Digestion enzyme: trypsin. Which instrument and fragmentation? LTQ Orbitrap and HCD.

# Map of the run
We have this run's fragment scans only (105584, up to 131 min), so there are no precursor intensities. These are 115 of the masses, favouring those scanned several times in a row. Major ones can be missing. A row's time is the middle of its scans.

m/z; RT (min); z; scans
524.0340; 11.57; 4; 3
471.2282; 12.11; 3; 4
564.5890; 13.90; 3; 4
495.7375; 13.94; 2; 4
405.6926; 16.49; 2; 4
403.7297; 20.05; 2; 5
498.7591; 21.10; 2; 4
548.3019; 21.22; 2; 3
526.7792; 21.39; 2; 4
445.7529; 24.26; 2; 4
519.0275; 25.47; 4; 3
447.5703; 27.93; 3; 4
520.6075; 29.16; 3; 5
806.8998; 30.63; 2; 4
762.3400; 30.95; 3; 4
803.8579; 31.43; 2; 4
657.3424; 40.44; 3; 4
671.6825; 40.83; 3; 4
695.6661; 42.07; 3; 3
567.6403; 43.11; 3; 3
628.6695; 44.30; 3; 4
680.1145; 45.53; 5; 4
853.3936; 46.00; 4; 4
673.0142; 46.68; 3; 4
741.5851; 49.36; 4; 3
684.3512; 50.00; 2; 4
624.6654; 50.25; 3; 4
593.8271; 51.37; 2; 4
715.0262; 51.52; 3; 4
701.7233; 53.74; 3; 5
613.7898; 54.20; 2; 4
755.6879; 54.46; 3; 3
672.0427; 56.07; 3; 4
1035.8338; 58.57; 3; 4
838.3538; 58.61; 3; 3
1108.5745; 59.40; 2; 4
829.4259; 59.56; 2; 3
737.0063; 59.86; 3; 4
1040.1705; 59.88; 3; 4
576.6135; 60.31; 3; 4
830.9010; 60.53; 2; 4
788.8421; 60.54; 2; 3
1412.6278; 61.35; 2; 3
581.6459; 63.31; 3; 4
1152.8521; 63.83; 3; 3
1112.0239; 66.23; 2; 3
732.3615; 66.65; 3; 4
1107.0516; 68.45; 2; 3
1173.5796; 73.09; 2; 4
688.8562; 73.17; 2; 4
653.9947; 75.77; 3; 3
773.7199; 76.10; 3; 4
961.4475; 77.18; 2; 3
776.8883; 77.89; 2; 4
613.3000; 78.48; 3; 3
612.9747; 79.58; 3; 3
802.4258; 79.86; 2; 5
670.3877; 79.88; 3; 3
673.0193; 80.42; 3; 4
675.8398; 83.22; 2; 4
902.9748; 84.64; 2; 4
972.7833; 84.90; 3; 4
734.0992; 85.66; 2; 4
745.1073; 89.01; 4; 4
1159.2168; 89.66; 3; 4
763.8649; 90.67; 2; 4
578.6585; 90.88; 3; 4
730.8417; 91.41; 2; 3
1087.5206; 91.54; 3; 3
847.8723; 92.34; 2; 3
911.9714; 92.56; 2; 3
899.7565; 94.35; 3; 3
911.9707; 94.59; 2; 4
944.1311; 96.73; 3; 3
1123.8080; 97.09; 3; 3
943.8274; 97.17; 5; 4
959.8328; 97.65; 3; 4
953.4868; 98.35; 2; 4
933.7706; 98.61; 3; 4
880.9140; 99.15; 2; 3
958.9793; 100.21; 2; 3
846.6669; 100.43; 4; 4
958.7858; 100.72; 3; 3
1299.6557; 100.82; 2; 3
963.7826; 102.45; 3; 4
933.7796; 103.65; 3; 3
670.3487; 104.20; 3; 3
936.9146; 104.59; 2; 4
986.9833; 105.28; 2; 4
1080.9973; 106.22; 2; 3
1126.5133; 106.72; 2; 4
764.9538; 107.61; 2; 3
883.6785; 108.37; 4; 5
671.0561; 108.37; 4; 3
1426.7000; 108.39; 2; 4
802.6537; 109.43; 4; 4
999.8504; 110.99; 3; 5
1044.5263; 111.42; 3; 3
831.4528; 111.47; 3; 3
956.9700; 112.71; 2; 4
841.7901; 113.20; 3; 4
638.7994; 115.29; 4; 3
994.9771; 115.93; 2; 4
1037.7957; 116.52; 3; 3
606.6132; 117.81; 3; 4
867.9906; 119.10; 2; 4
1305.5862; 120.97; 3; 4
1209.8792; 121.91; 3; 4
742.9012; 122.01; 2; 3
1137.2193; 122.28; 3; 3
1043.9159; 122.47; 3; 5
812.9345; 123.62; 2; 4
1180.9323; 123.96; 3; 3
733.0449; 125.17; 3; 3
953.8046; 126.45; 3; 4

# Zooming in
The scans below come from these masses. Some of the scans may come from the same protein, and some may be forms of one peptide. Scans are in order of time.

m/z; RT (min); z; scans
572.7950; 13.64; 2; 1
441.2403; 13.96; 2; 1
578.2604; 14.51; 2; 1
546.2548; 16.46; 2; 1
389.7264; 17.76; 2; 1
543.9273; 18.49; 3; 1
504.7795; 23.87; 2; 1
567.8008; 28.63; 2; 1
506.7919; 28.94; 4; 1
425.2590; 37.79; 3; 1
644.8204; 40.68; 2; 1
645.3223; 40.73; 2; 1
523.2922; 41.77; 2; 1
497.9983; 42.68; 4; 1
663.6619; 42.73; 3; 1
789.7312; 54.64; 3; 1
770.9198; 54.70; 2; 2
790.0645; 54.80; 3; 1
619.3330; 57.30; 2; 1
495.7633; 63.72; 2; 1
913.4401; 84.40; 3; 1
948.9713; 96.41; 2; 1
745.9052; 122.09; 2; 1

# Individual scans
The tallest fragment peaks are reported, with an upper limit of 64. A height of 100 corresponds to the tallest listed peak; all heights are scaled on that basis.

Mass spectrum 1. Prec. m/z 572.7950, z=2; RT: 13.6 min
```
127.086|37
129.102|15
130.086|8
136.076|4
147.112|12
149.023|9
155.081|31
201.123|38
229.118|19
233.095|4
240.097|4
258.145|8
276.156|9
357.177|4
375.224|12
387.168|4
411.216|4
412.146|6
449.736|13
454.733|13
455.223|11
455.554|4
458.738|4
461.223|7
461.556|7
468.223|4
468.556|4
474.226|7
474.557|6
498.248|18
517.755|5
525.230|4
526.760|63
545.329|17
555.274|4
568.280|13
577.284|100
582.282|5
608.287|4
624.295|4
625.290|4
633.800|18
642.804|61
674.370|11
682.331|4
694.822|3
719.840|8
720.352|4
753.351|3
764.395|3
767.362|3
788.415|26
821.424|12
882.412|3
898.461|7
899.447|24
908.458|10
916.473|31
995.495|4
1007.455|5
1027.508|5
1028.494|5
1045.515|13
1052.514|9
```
Proposed sequence: VEQNEGLVEK (99%)
Annotation: 147.112 = y1, 276.156 = y2, 375.224 = y3, 545.329 = y5, 674.370 = y6, 788.415 = y7, 916.473 = y8, 458.738 = y8++, 1045.515 = y9, 229.118 = b2, 357.177 = b3, 129.102 = y1-H2O, 130.086 = y1-NH3, 258.145 = y2-H2O, 898.461 = y8-H2O, 899.447 = y8-NH3, 449.736 = y8-H2O++, 1027.508 = y9-H2O, 1028.494 = y9-NH3, 201.123 = a2

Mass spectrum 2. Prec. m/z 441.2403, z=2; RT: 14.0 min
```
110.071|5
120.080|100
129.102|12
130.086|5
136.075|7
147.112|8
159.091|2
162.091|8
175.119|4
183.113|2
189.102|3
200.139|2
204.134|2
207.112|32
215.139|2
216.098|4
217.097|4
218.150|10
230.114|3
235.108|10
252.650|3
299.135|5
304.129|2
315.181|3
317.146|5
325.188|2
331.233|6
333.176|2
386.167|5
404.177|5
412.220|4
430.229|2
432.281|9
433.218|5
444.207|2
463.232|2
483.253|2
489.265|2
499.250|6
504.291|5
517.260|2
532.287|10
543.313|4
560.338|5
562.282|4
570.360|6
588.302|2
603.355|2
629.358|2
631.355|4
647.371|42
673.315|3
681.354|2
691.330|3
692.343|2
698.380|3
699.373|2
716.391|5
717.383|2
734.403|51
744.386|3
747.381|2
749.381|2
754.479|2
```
Proposed sequence: FSSQTIAK (99%)
Annotation: 147.112 = y1, 218.150 = y2, 331.233 = y3, 432.281 = y4, 560.338 = y5, 647.371 = y6, 734.403 = y7, 235.108 = b2, 129.102 = y1-H2O, 130.086 = y1-NH3, 200.139 = y2-H2O, 543.313 = y5-NH3, 629.358 = y6-H2O, 315.181 = y6-H2O++, 716.391 = y7-H2O, 717.383 = y7-NH3, 217.097 = b2-H2O, 304.129 = b3-H2O, 207.112 = a2, 215.139 = internal TI, 216.098 = internal SQ, 230.114 = internal QT, 299.135 = internal SQT-H2O, 317.146 = internal SQT, 404.177 = internal SSQT, 430.229 = internal SQTI, 120.080 = immonium F

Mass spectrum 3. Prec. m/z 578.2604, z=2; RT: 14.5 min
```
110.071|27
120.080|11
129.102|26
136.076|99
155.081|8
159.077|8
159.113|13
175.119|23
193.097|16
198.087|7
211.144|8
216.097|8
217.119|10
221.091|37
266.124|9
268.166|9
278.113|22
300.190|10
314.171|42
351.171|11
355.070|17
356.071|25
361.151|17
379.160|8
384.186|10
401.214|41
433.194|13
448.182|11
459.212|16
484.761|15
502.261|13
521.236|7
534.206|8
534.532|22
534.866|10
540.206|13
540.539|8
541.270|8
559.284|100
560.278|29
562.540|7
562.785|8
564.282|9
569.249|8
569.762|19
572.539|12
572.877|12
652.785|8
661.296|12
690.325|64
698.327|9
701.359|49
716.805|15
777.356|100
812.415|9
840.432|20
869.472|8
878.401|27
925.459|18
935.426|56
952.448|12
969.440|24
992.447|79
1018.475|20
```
Proposed sequence: YGGTSMGTPER (99%)
Annotation: 175.119 = y1, 401.214 = y3, 502.261 = y4, 559.284 = y5, 690.325 = y6, 777.356 = y7, 878.401 = y8, 935.426 = y9, 992.447 = y10, 221.091 = b2, 278.113 = b3, 379.160 = b4, 384.186 = y3-NH3, 541.270 = y5-H2O, 459.212 = y9-H2O++, 361.151 = b4-H2O, 448.182 = b5-H2O, 193.097 = a2, 569.249 = precursor-H2O++, 159.077 = internal GT, 198.087 = internal GGT-H2O, 216.097 = internal GGT, 136.076 = immonium Y

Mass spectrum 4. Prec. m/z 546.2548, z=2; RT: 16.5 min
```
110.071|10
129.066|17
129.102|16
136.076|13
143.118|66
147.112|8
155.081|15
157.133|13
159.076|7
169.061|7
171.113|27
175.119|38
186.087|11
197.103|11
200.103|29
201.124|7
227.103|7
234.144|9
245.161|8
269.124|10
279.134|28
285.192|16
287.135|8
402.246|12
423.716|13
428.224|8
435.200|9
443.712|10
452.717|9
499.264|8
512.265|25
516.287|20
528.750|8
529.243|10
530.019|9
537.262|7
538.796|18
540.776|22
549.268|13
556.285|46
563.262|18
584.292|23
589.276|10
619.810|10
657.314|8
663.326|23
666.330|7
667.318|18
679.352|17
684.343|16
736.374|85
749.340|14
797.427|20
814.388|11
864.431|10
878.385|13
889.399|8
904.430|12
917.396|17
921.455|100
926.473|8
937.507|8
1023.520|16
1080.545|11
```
Proposed sequence: GREWGAMER (90%)
Annotation: 175.119 = y1, 435.200 = y3, 563.262 = y5, 749.340 = y6, 878.385 = y7, 657.314 = b6, 917.396 = b8, 287.135 = y2-NH3, 197.103 = b2-NH3, 889.399 = a8

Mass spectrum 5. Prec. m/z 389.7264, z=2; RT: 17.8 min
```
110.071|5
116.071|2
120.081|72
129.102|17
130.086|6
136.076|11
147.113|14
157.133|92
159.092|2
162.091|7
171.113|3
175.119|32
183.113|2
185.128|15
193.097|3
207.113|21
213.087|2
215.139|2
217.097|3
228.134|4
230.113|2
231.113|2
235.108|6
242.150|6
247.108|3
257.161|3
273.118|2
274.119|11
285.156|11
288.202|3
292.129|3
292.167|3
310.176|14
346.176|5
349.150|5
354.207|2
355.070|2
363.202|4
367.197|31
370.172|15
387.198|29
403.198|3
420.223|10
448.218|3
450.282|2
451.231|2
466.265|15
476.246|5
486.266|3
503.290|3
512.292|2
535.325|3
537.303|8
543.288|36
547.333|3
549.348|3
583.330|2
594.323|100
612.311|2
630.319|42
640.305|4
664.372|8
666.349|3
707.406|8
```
Proposed sequence: ALGAVGYK (99%)
Annotation: 147.113 = y1, 310.176 = y2, 367.197 = y3, 466.265 = y4, 537.303 = y5, 594.323 = y6, 707.406 = y7, 354.207 = y7++, 185.128 = b2, 242.150 = b3, 129.102 = y1-H2O, 130.086 = y1-NH3, 292.167 = y2-H2O, 157.133 = a2, 171.113 = internal LG, 228.134 = internal GAV, 285.156 = internal GAVG, 136.076 = immonium Y
Probable second peptide in the scan: FSGVPDR (2+, m/z 389.20): 175.119 = y1, 235.108 = b2, 292.129 = b3, 387.198 = y3, 486.266 = y4, 543.288 = y5, 630.319 = y6

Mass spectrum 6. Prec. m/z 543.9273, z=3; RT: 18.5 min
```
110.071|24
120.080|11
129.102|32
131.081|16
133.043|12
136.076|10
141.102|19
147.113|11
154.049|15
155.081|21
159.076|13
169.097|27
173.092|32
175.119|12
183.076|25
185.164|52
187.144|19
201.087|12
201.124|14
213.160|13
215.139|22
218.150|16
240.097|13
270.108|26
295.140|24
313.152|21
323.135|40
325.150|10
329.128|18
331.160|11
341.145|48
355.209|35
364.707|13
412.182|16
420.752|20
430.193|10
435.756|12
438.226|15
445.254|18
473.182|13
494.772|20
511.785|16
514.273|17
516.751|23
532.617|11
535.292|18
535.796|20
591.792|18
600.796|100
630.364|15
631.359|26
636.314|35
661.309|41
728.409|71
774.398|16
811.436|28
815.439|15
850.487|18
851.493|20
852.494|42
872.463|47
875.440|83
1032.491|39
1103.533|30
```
Proposed sequence: EASAAPAC(cam)GSPYLHAK (99%)
Annotation: 147.113 = y1, 218.150 = y2, 355.209 = y3, 631.359 = y5, 728.409 = y6, 364.707 = y6++, 815.439 = y7, 872.463 = y8, 1032.491 = y9, 516.751 = y9++, 1103.533 = y10, 600.796 = y11++, 636.314 = y12++, 201.087 = b2, 430.193 = b5, 129.102 = y1-H2O, 201.124 = y2-NH3, 591.792 = y11-H2O++, 183.076 = b2-H2O, 270.108 = b3-H2O, 341.145 = b4-H2O, 412.182 = b5-H2O, 173.092 = a2, 131.081 = internal AS-CO, 141.102 = internal AP-CO, 159.076 = internal AS, 169.097 = internal AP, 329.128 = internal PAC(cam), 473.182 = internal PAC(cam)GS, 110.071 = immonium H, 133.043 = immonium C(cam), 136.076 = immonium Y
Probable second peptide in the scan: VITIM(ox)QNPR (2+, m/z 544.30): 175.119 = y1, 213.160 = b2, 514.273 = y4, 661.309 = y5, 774.398 = y6, 875.440 = y7

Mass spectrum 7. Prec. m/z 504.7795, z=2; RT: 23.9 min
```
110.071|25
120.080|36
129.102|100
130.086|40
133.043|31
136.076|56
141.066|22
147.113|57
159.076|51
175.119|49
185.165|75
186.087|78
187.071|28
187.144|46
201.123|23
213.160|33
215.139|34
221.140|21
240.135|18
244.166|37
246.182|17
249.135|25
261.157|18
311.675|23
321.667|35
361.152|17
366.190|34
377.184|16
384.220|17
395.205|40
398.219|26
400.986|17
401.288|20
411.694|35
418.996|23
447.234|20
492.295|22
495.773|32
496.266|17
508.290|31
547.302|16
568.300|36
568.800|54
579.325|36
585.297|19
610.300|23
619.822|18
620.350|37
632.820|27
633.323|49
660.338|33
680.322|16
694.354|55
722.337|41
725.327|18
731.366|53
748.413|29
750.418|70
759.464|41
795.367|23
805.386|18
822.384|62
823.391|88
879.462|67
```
Proposed sequence: KEYADILR selected as M+1 (80%)
Annotation: 175.119 = y1, 401.288 = y3, 750.418 = y6, 879.462 = y7, 240.135 = b2-H2O, 495.773 = precursor-NH3++, 136.076 = immonium Y

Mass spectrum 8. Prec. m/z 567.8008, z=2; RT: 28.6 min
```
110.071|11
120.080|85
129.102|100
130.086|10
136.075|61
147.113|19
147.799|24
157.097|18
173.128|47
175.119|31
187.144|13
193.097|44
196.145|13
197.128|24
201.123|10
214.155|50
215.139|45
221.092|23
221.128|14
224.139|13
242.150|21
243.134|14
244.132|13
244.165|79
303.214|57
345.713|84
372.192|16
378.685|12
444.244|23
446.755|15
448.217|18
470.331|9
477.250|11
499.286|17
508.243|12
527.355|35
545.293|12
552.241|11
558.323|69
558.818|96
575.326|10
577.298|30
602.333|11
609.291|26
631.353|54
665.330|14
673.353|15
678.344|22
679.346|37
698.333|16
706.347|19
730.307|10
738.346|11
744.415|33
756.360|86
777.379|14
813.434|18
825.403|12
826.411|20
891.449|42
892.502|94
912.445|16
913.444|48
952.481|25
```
Proposed sequence: ELFAQTPEAK selected as M+1 (80%)
Annotation: 147.113 = y1, 444.244 = y4, 545.293 = y5, 673.353 = y6, 891.449 = y8, 243.134 = b2, 129.102 = y1-H2O, 130.086 = y1-NH3, 201.123 = y2-NH3, 372.192 = b3-H2O, 215.139 = a2, 120.080 = immonium F

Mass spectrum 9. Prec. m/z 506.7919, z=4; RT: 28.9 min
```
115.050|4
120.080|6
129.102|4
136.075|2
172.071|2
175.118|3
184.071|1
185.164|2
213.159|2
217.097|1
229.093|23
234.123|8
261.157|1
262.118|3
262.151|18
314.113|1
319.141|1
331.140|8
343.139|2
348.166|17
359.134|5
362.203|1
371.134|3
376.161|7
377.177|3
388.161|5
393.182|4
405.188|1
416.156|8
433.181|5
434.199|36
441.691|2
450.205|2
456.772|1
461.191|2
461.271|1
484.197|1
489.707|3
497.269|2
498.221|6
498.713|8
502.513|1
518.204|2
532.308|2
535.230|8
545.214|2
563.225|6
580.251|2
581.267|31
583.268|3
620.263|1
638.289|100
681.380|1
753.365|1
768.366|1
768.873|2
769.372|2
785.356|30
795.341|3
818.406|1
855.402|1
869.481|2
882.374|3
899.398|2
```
Proposed sequence: LSDRVNAIKPSPTLAVTNK (90%)
Annotation: 261.157 = y2, 362.203 = y3, 461.271 = y4, 532.308 = y5, 869.481 = b8, 129.102 = y1-H2O, 681.380 = b13-H2O++
Probable second peptide in the scan: GGNFGFGDSR (2+, m/z 507.23): 115.050 = b2, 175.118 = y1, 229.093 = b3, 262.151 = y2, 376.161 = b4, 377.177 = y3, 433.181 = b5, 434.199 = y4, 580.251 = b6, 581.267 = y5, 638.289 = y6, 785.356 = y7, 899.398 = y8

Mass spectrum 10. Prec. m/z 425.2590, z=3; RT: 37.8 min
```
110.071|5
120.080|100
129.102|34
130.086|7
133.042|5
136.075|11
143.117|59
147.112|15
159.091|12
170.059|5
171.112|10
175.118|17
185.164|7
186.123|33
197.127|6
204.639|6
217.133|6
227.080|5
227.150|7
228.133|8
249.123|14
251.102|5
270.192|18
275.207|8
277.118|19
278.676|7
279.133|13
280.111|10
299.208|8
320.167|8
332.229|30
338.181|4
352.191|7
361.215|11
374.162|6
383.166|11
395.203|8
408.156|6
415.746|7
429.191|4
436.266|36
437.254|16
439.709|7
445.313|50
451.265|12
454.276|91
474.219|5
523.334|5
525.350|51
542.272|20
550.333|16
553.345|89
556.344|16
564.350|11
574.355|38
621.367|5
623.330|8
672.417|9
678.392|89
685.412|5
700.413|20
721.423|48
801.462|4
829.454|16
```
Proposed sequence: RLPSVFEIGKK (99%)
Annotation: 147.112 = y1, 275.207 = y2, 332.229 = y3, 445.313 = y4, 574.355 = y5, 721.423 = y6, 361.215 = y6++, 270.192 = b2, 454.276 = b4, 553.345 = b5, 700.413 = b6, 829.454 = b7, 129.102 = y1-H2O, 130.086 = y1-NH3, 556.344 = y5-H2O, 278.676 = y5-H2O++, 550.333 = y10-H2O++, 175.118 = b3-H2O++, 436.266 = b4-H2O, 437.254 = b4-NH3, 525.350 = a5, 672.417 = a6, 801.462 = a7, 143.117 = internal IG-CO, 171.112 = internal IG, 186.123 = internal GK, 249.123 = internal FE-CO, 277.118 = internal FE, 299.208 = internal IGK, 120.080 = immonium F

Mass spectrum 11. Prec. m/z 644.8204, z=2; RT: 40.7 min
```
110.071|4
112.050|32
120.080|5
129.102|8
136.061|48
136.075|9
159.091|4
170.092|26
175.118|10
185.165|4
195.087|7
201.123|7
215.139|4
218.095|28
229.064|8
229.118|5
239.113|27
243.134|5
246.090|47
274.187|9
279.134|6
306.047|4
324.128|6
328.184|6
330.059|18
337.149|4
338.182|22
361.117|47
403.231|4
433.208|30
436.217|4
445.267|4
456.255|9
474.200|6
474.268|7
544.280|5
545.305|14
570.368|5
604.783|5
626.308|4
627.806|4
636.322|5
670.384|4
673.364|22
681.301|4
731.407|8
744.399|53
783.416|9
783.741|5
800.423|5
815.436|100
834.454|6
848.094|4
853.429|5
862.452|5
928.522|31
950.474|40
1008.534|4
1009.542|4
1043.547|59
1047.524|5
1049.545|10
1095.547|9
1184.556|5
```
Proposed sequence: NMDIAAQAAEVR (99%)
Annotation: 175.118 = y1, 274.187 = y2, 403.231 = y3, 474.268 = y4, 545.305 = y5, 673.364 = y6, 744.399 = y7, 815.436 = y8, 928.522 = y9, 1043.547 = y10, 246.090 = b2, 361.117 = b3, 474.200 = b4, 456.255 = y4-H2O, 229.064 = b2-NH3, 218.095 = a2, 201.123 = internal DI-CO, 229.118 = internal DI

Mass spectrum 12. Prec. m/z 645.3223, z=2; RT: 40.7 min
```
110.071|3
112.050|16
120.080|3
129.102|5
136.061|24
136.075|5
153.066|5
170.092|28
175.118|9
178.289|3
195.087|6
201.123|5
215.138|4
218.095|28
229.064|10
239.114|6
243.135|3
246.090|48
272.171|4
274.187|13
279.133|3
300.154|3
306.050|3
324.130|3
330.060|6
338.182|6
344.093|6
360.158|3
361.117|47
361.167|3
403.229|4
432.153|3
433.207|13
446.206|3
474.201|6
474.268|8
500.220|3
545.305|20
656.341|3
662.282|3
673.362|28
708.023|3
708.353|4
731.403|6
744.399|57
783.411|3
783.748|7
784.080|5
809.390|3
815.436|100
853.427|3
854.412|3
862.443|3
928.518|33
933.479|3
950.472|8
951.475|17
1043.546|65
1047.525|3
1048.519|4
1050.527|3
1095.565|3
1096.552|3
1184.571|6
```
Proposed sequence: NMDIAAQAAEVR selected as M+1 (99%)
Annotation: 175.118 = y1, 274.187 = y2, 403.229 = y3, 474.268 = y4, 545.305 = y5, 673.362 = y6, 744.399 = y7, 815.436 = y8, 928.518 = y9, 1043.546 = y10, 246.090 = b2, 361.117 = b3, 474.201 = b4, 656.341 = y6-NH3, 229.064 = b2-NH3, 344.093 = b3-NH3, 218.095 = a2, 446.206 = a4, 300.154 = internal DIA, 360.158 = internal MDI

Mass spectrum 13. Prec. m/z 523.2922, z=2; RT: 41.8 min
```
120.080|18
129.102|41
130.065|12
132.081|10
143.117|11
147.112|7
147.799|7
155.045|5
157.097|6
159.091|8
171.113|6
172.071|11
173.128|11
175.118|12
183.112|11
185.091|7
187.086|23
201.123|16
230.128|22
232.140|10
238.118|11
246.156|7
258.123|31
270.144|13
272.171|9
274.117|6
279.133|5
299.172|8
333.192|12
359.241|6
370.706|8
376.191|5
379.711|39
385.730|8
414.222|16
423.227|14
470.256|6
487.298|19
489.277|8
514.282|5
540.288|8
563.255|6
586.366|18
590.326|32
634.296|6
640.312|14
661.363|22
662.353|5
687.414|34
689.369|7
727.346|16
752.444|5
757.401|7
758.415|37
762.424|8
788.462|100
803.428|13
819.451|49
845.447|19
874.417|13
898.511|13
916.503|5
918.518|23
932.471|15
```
Proposed sequence: AWTTVQIAR (99%)
Annotation: 175.118 = y1, 246.156 = y2, 359.241 = y3, 487.298 = y4, 586.366 = y5, 687.414 = y6, 788.462 = y7, 258.123 = b2, 385.730 = y7-H2O++, 230.128 = a2, 514.282 = precursor-H2O++, 159.091 = immonium W
Probable second peptide in the scan: LSSPATLNSR (2+, m/z 523.29): 201.123 = b2, 376.191 = y3, 489.277 = y4, 590.326 = y5, 661.363 = y6, 758.415 = y7, 845.447 = y8

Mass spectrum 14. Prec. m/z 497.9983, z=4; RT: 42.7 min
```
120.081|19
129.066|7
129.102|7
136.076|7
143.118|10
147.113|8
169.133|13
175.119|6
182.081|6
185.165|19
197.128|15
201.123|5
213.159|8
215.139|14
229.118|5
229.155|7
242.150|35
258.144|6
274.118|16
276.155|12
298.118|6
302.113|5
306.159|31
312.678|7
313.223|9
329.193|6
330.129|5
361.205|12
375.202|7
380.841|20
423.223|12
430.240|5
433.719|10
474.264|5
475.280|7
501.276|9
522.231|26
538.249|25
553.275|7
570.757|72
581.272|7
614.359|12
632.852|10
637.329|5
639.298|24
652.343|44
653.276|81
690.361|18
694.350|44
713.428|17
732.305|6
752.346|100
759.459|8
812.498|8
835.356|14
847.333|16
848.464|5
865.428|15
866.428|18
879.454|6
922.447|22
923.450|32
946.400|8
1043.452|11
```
Proposed sequence: VKGGYFPVPPVDSSHDMR selected as M+1 (99%)
Annotation: 175.119 = y1, 306.159 = y2, 732.305 = y6, 847.333 = y7, 946.400 = y8, 1043.452 = y9, 522.231 = y9++, 570.757 = y10++, 380.841 = y10+++, 652.343 = b6, 375.202 = b7++, 848.464 = b8, 120.081 = immonium F, 136.076 = immonium Y

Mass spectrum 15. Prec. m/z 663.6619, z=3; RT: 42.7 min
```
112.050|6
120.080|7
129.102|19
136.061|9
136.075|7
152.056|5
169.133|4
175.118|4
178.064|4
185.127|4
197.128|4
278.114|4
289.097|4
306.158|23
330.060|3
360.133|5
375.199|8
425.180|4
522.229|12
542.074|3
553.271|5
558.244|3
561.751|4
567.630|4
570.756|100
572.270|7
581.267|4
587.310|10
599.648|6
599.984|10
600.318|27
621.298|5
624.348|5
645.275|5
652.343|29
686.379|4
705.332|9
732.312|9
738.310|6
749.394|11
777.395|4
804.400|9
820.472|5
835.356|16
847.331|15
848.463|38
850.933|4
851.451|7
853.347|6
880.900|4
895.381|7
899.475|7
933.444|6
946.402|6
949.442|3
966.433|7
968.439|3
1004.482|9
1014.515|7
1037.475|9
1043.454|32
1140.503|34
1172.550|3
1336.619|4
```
Proposed sequence: VKGGYFPVPPVDSSHDMR selected as M+1 (99%)
Annotation: 175.118 = y1, 306.158 = y2, 558.244 = y4, 645.275 = y5, 732.312 = y6, 847.331 = y7, 946.402 = y8, 1043.454 = y9, 522.229 = y9++, 1140.503 = y10, 570.756 = y10++, 1336.619 = y12, 880.900 = y16++, 652.343 = b6, 749.394 = b7, 375.199 = b7++, 848.463 = b8, 561.751 = y10-H2O++, 624.348 = a6, 820.472 = a8, 169.133 = internal PV-CO, 197.128 = internal PV, 278.114 = internal GGY, 425.180 = internal GGYF, 120.080 = immonium F, 136.075 = immonium Y

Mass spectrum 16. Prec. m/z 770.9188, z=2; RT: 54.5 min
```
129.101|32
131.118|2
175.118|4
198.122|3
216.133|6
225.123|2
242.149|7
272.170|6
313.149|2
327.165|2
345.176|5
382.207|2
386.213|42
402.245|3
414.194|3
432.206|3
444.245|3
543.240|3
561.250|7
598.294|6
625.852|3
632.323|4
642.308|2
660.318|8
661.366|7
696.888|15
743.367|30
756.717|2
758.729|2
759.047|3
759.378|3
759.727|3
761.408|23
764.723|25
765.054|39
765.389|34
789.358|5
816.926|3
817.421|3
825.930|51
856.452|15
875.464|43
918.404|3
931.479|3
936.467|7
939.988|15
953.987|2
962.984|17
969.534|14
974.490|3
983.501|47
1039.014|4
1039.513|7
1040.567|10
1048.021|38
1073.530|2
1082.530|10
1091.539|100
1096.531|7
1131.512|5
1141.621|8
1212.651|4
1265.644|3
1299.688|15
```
Proposed sequence: LQSATALLPEDVQR (90%)
Annotation: 175.118 = y1, 402.245 = y3, 743.367 = y6, 856.452 = y7, 969.534 = y8, 1040.567 = y9, 1141.621 = y10, 1212.651 = y11, 1299.688 = y12, 242.149 = b2, 225.123 = b2-NH3, 382.207 = b4-H2O
Probable second peptide in the scan: KSESEVEEAAAIIAQRPDNPR (3+, m/z 770.73): 216.133 = b2, 272.170 = y2, 345.176 = b3, 386.213 = y3, 432.206 = b4, 561.250 = b5, 598.294 = y5, 660.318 = b6, 789.358 = b7, 918.404 = b8, 1131.512 = b11

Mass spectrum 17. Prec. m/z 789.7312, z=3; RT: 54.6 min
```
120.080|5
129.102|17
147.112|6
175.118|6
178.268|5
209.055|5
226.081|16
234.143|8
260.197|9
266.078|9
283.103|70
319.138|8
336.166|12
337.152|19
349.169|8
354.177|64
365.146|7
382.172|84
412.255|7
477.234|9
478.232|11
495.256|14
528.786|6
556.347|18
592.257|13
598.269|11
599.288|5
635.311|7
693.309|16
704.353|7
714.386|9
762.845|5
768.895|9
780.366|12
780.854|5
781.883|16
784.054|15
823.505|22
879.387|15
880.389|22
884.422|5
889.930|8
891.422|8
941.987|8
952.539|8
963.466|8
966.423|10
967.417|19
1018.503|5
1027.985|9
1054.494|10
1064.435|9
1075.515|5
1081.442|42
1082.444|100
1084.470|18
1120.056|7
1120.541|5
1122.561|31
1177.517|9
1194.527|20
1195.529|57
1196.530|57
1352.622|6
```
Proposed sequence: KALESAIANAEHNNSLDVDDLK (90%)
Annotation: 147.112 = y1, 260.197 = y2, 704.353 = y6, 1018.503 = y9, 635.311 = y11++, 884.422 = y16++, 963.466 = y18++, 1027.985 = y19++, 1120.056 = y21++, 889.930 = b17++, 1054.494 = b20++, 129.102 = y1-H2O, 1075.515 = y20-H2O++, 784.054 = precursor-NH3+++

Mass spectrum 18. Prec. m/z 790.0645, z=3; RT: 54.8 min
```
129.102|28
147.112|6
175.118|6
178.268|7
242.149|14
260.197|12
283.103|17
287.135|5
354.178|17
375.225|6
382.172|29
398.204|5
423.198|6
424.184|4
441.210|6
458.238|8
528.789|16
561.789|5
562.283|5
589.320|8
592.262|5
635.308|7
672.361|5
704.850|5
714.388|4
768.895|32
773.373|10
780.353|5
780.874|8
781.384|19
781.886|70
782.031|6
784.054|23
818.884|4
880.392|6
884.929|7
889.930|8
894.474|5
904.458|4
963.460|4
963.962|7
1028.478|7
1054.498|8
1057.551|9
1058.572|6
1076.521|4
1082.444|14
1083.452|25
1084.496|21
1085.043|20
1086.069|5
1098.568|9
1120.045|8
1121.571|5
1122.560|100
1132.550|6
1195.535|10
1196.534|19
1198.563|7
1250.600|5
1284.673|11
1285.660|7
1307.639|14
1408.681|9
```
Proposed sequence: KALESAIANAEHNNSLDVDDLK selected as M+1 (90%)
Annotation: 147.112 = y1, 260.197 = y2, 375.225 = y3, 589.320 = y5, 904.458 = y8, 1132.550 = y10, 635.308 = y11++, 963.460 = y18++, 1120.045 = y21++, 1098.568 = b11, 889.930 = b17++, 1054.498 = b20++, 129.102 = y1-H2O, 818.884 = y15-H2O++, 784.054 = precursor-NH3+++, 963.962 = y18++ isotope

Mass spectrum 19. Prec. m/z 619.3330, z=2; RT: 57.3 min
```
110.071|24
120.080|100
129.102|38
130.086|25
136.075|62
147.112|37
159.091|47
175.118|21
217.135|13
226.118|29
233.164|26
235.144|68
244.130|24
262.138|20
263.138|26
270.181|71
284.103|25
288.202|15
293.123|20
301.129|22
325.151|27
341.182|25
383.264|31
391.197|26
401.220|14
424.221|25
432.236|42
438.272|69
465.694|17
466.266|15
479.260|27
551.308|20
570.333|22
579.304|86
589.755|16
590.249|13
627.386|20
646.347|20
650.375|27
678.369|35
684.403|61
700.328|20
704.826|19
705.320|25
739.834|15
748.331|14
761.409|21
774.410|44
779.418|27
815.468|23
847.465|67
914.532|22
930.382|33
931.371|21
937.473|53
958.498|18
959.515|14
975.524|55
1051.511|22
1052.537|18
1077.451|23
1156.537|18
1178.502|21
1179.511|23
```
Proposed sequence: YVQYGPELLR (99%)
Annotation: 175.118 = y1, 288.202 = y2, 627.386 = y5, 684.403 = y6, 847.465 = y7, 975.524 = y8, 263.138 = b2, 391.197 = b3, 958.498 = y8-NH3, 479.260 = y8-H2O++, 235.144 = a2, 136.075 = immonium Y
Probable second peptide in the scan: RGFAFVTFDDHDSVDK (3+, m/z 619.29): 147.112 = y1, 262.138 = y2, 432.236 = b4, 579.304 = b5, 678.369 = b6, 700.328 = y6, 779.418 = b7, 930.382 = y8, 1077.451 = y9, 1156.537 = b10

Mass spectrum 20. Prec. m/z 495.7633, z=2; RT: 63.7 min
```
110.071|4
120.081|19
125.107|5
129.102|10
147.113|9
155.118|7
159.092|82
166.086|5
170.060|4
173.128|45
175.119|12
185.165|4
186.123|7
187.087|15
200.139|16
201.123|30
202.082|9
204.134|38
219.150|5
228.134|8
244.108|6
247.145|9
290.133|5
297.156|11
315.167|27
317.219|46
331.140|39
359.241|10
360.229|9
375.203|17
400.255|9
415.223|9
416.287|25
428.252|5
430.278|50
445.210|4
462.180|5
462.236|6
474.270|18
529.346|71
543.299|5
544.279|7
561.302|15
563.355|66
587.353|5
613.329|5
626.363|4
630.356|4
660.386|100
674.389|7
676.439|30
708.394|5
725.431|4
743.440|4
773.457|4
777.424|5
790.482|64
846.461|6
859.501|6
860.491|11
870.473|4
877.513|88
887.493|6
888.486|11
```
Proposed sequence: SGWMVAALR (99%)
Annotation: 175.119 = y1, 359.241 = y3, 430.278 = y4, 529.346 = y5, 660.386 = y6, 846.461 = y7, 331.140 = b3, 462.180 = b4, 415.223 = y7-NH3++, 159.092 = immonium W

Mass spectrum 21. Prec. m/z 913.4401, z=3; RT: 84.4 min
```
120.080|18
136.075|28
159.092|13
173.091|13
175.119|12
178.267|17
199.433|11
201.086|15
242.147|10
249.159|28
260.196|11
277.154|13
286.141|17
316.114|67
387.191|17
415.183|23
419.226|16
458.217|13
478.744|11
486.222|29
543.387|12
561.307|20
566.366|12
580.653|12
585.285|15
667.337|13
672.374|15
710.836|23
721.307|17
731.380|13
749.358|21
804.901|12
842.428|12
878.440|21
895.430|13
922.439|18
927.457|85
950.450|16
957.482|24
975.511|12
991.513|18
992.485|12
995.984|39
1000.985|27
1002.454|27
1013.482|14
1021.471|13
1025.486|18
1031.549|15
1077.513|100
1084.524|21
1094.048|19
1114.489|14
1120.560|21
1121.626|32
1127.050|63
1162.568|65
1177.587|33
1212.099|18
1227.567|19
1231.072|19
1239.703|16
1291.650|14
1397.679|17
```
Proposed sequence: IYSGEWSGTMC(cam)LTEPHAGTDLGIIK selected as M+2 (90%)
Annotation: 260.196 = y2, 543.387 = y5, 1121.626 = y11, 878.440 = y16++, 957.482 = y18++, 1000.985 = y19++, 1094.048 = y20++, 277.154 = b2, 992.485 = y19-NH3++, 249.159 = a2, 136.075 = immonium Y, 159.092 = immonium W

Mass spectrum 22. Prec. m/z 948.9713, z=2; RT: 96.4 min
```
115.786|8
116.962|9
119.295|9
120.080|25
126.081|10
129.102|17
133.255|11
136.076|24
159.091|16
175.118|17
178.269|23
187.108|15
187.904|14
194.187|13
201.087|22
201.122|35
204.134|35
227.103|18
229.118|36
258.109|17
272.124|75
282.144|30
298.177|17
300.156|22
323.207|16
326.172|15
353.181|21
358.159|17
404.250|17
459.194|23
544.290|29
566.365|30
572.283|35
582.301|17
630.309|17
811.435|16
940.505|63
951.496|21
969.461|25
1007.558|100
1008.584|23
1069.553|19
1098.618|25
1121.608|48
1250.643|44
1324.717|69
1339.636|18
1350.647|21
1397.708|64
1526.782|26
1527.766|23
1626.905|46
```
Proposed sequence: EVAAEFENPVMLYSIGK (99%)
Annotation: 204.134 = y2, 404.250 = y4, 811.435 = y7, 1007.558 = y9, 1121.608 = y10, 1250.643 = y11, 1397.708 = y12, 229.118 = b2, 300.156 = b3, 129.102 = y1-H2O, 187.108 = y2-NH3, 282.144 = b3-H2O, 353.181 = b4-H2O, 201.122 = a2, 272.124 = internal AAE, 120.080 = immonium F, 136.076 = immonium Y

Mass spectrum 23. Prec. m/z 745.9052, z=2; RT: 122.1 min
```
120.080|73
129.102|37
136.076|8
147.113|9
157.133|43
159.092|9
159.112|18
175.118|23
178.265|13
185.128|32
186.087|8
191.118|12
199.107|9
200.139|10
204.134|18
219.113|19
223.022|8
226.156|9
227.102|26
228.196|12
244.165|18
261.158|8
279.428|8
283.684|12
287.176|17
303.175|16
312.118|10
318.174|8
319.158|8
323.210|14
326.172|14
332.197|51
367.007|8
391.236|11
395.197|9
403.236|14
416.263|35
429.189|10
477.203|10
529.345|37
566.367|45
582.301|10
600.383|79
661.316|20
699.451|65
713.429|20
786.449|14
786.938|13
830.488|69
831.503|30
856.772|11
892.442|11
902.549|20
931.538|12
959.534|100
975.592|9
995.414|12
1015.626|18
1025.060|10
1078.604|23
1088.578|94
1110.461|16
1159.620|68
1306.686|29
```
Proposed sequence: ALFAEEMVALLQR (99%)
Annotation: 175.118 = y1, 303.175 = y2, 416.263 = y3, 529.345 = y4, 600.383 = y5, 699.451 = y6, 830.488 = y7, 959.534 = y8, 1088.578 = y9, 1159.620 = y10, 1306.686 = y11, 185.128 = b2, 332.197 = b3, 403.236 = b4, 661.316 = b6, 157.133 = a2, 191.118 = internal FA-CO, 219.113 = internal FA, 261.158 = internal LF, 120.080 = immonium F

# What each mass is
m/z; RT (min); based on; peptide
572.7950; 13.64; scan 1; VEQNEGLVEK
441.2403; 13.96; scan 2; FSSQTIAK
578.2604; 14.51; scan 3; YGGTSMGTPER
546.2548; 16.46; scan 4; GREWGAMER
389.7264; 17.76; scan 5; ALGAVGYK
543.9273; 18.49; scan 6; EASAAPAC(cam)GSPYLHAK
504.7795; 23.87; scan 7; KEYADILR selected as M+1 (uncertain)
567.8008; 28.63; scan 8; ELFAQTPEAK selected as M+1 (uncertain)
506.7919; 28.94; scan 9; LSDRVNAIKPSPTLAVTNK
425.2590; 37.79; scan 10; RLPSVFEIGKK
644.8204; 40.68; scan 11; NMDIAAQAAEVR
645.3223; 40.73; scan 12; NMDIAAQAAEVR selected as M+1
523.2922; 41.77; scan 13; AWTTVQIAR
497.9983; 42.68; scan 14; VKGGYFPVPPVDSSHDMR selected as M+1
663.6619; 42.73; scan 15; VKGGYFPVPPVDSSHDMR selected as M+1
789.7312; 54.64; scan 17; KALESAIANAEHNNSLDVDDLK
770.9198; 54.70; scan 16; LQSATALLPEDVQR
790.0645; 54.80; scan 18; KALESAIANAEHNNSLDVDDLK selected as M+1
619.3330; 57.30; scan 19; YVQYGPELLR
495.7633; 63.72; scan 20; SGWMVAALR
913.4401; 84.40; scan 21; IYSGEWSGTMC(cam)LTEPHAGTDLGIIK selected as M+2
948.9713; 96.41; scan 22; EVAAEFENPVMLYSIGK
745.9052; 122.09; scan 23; ALFAEEMVALLQR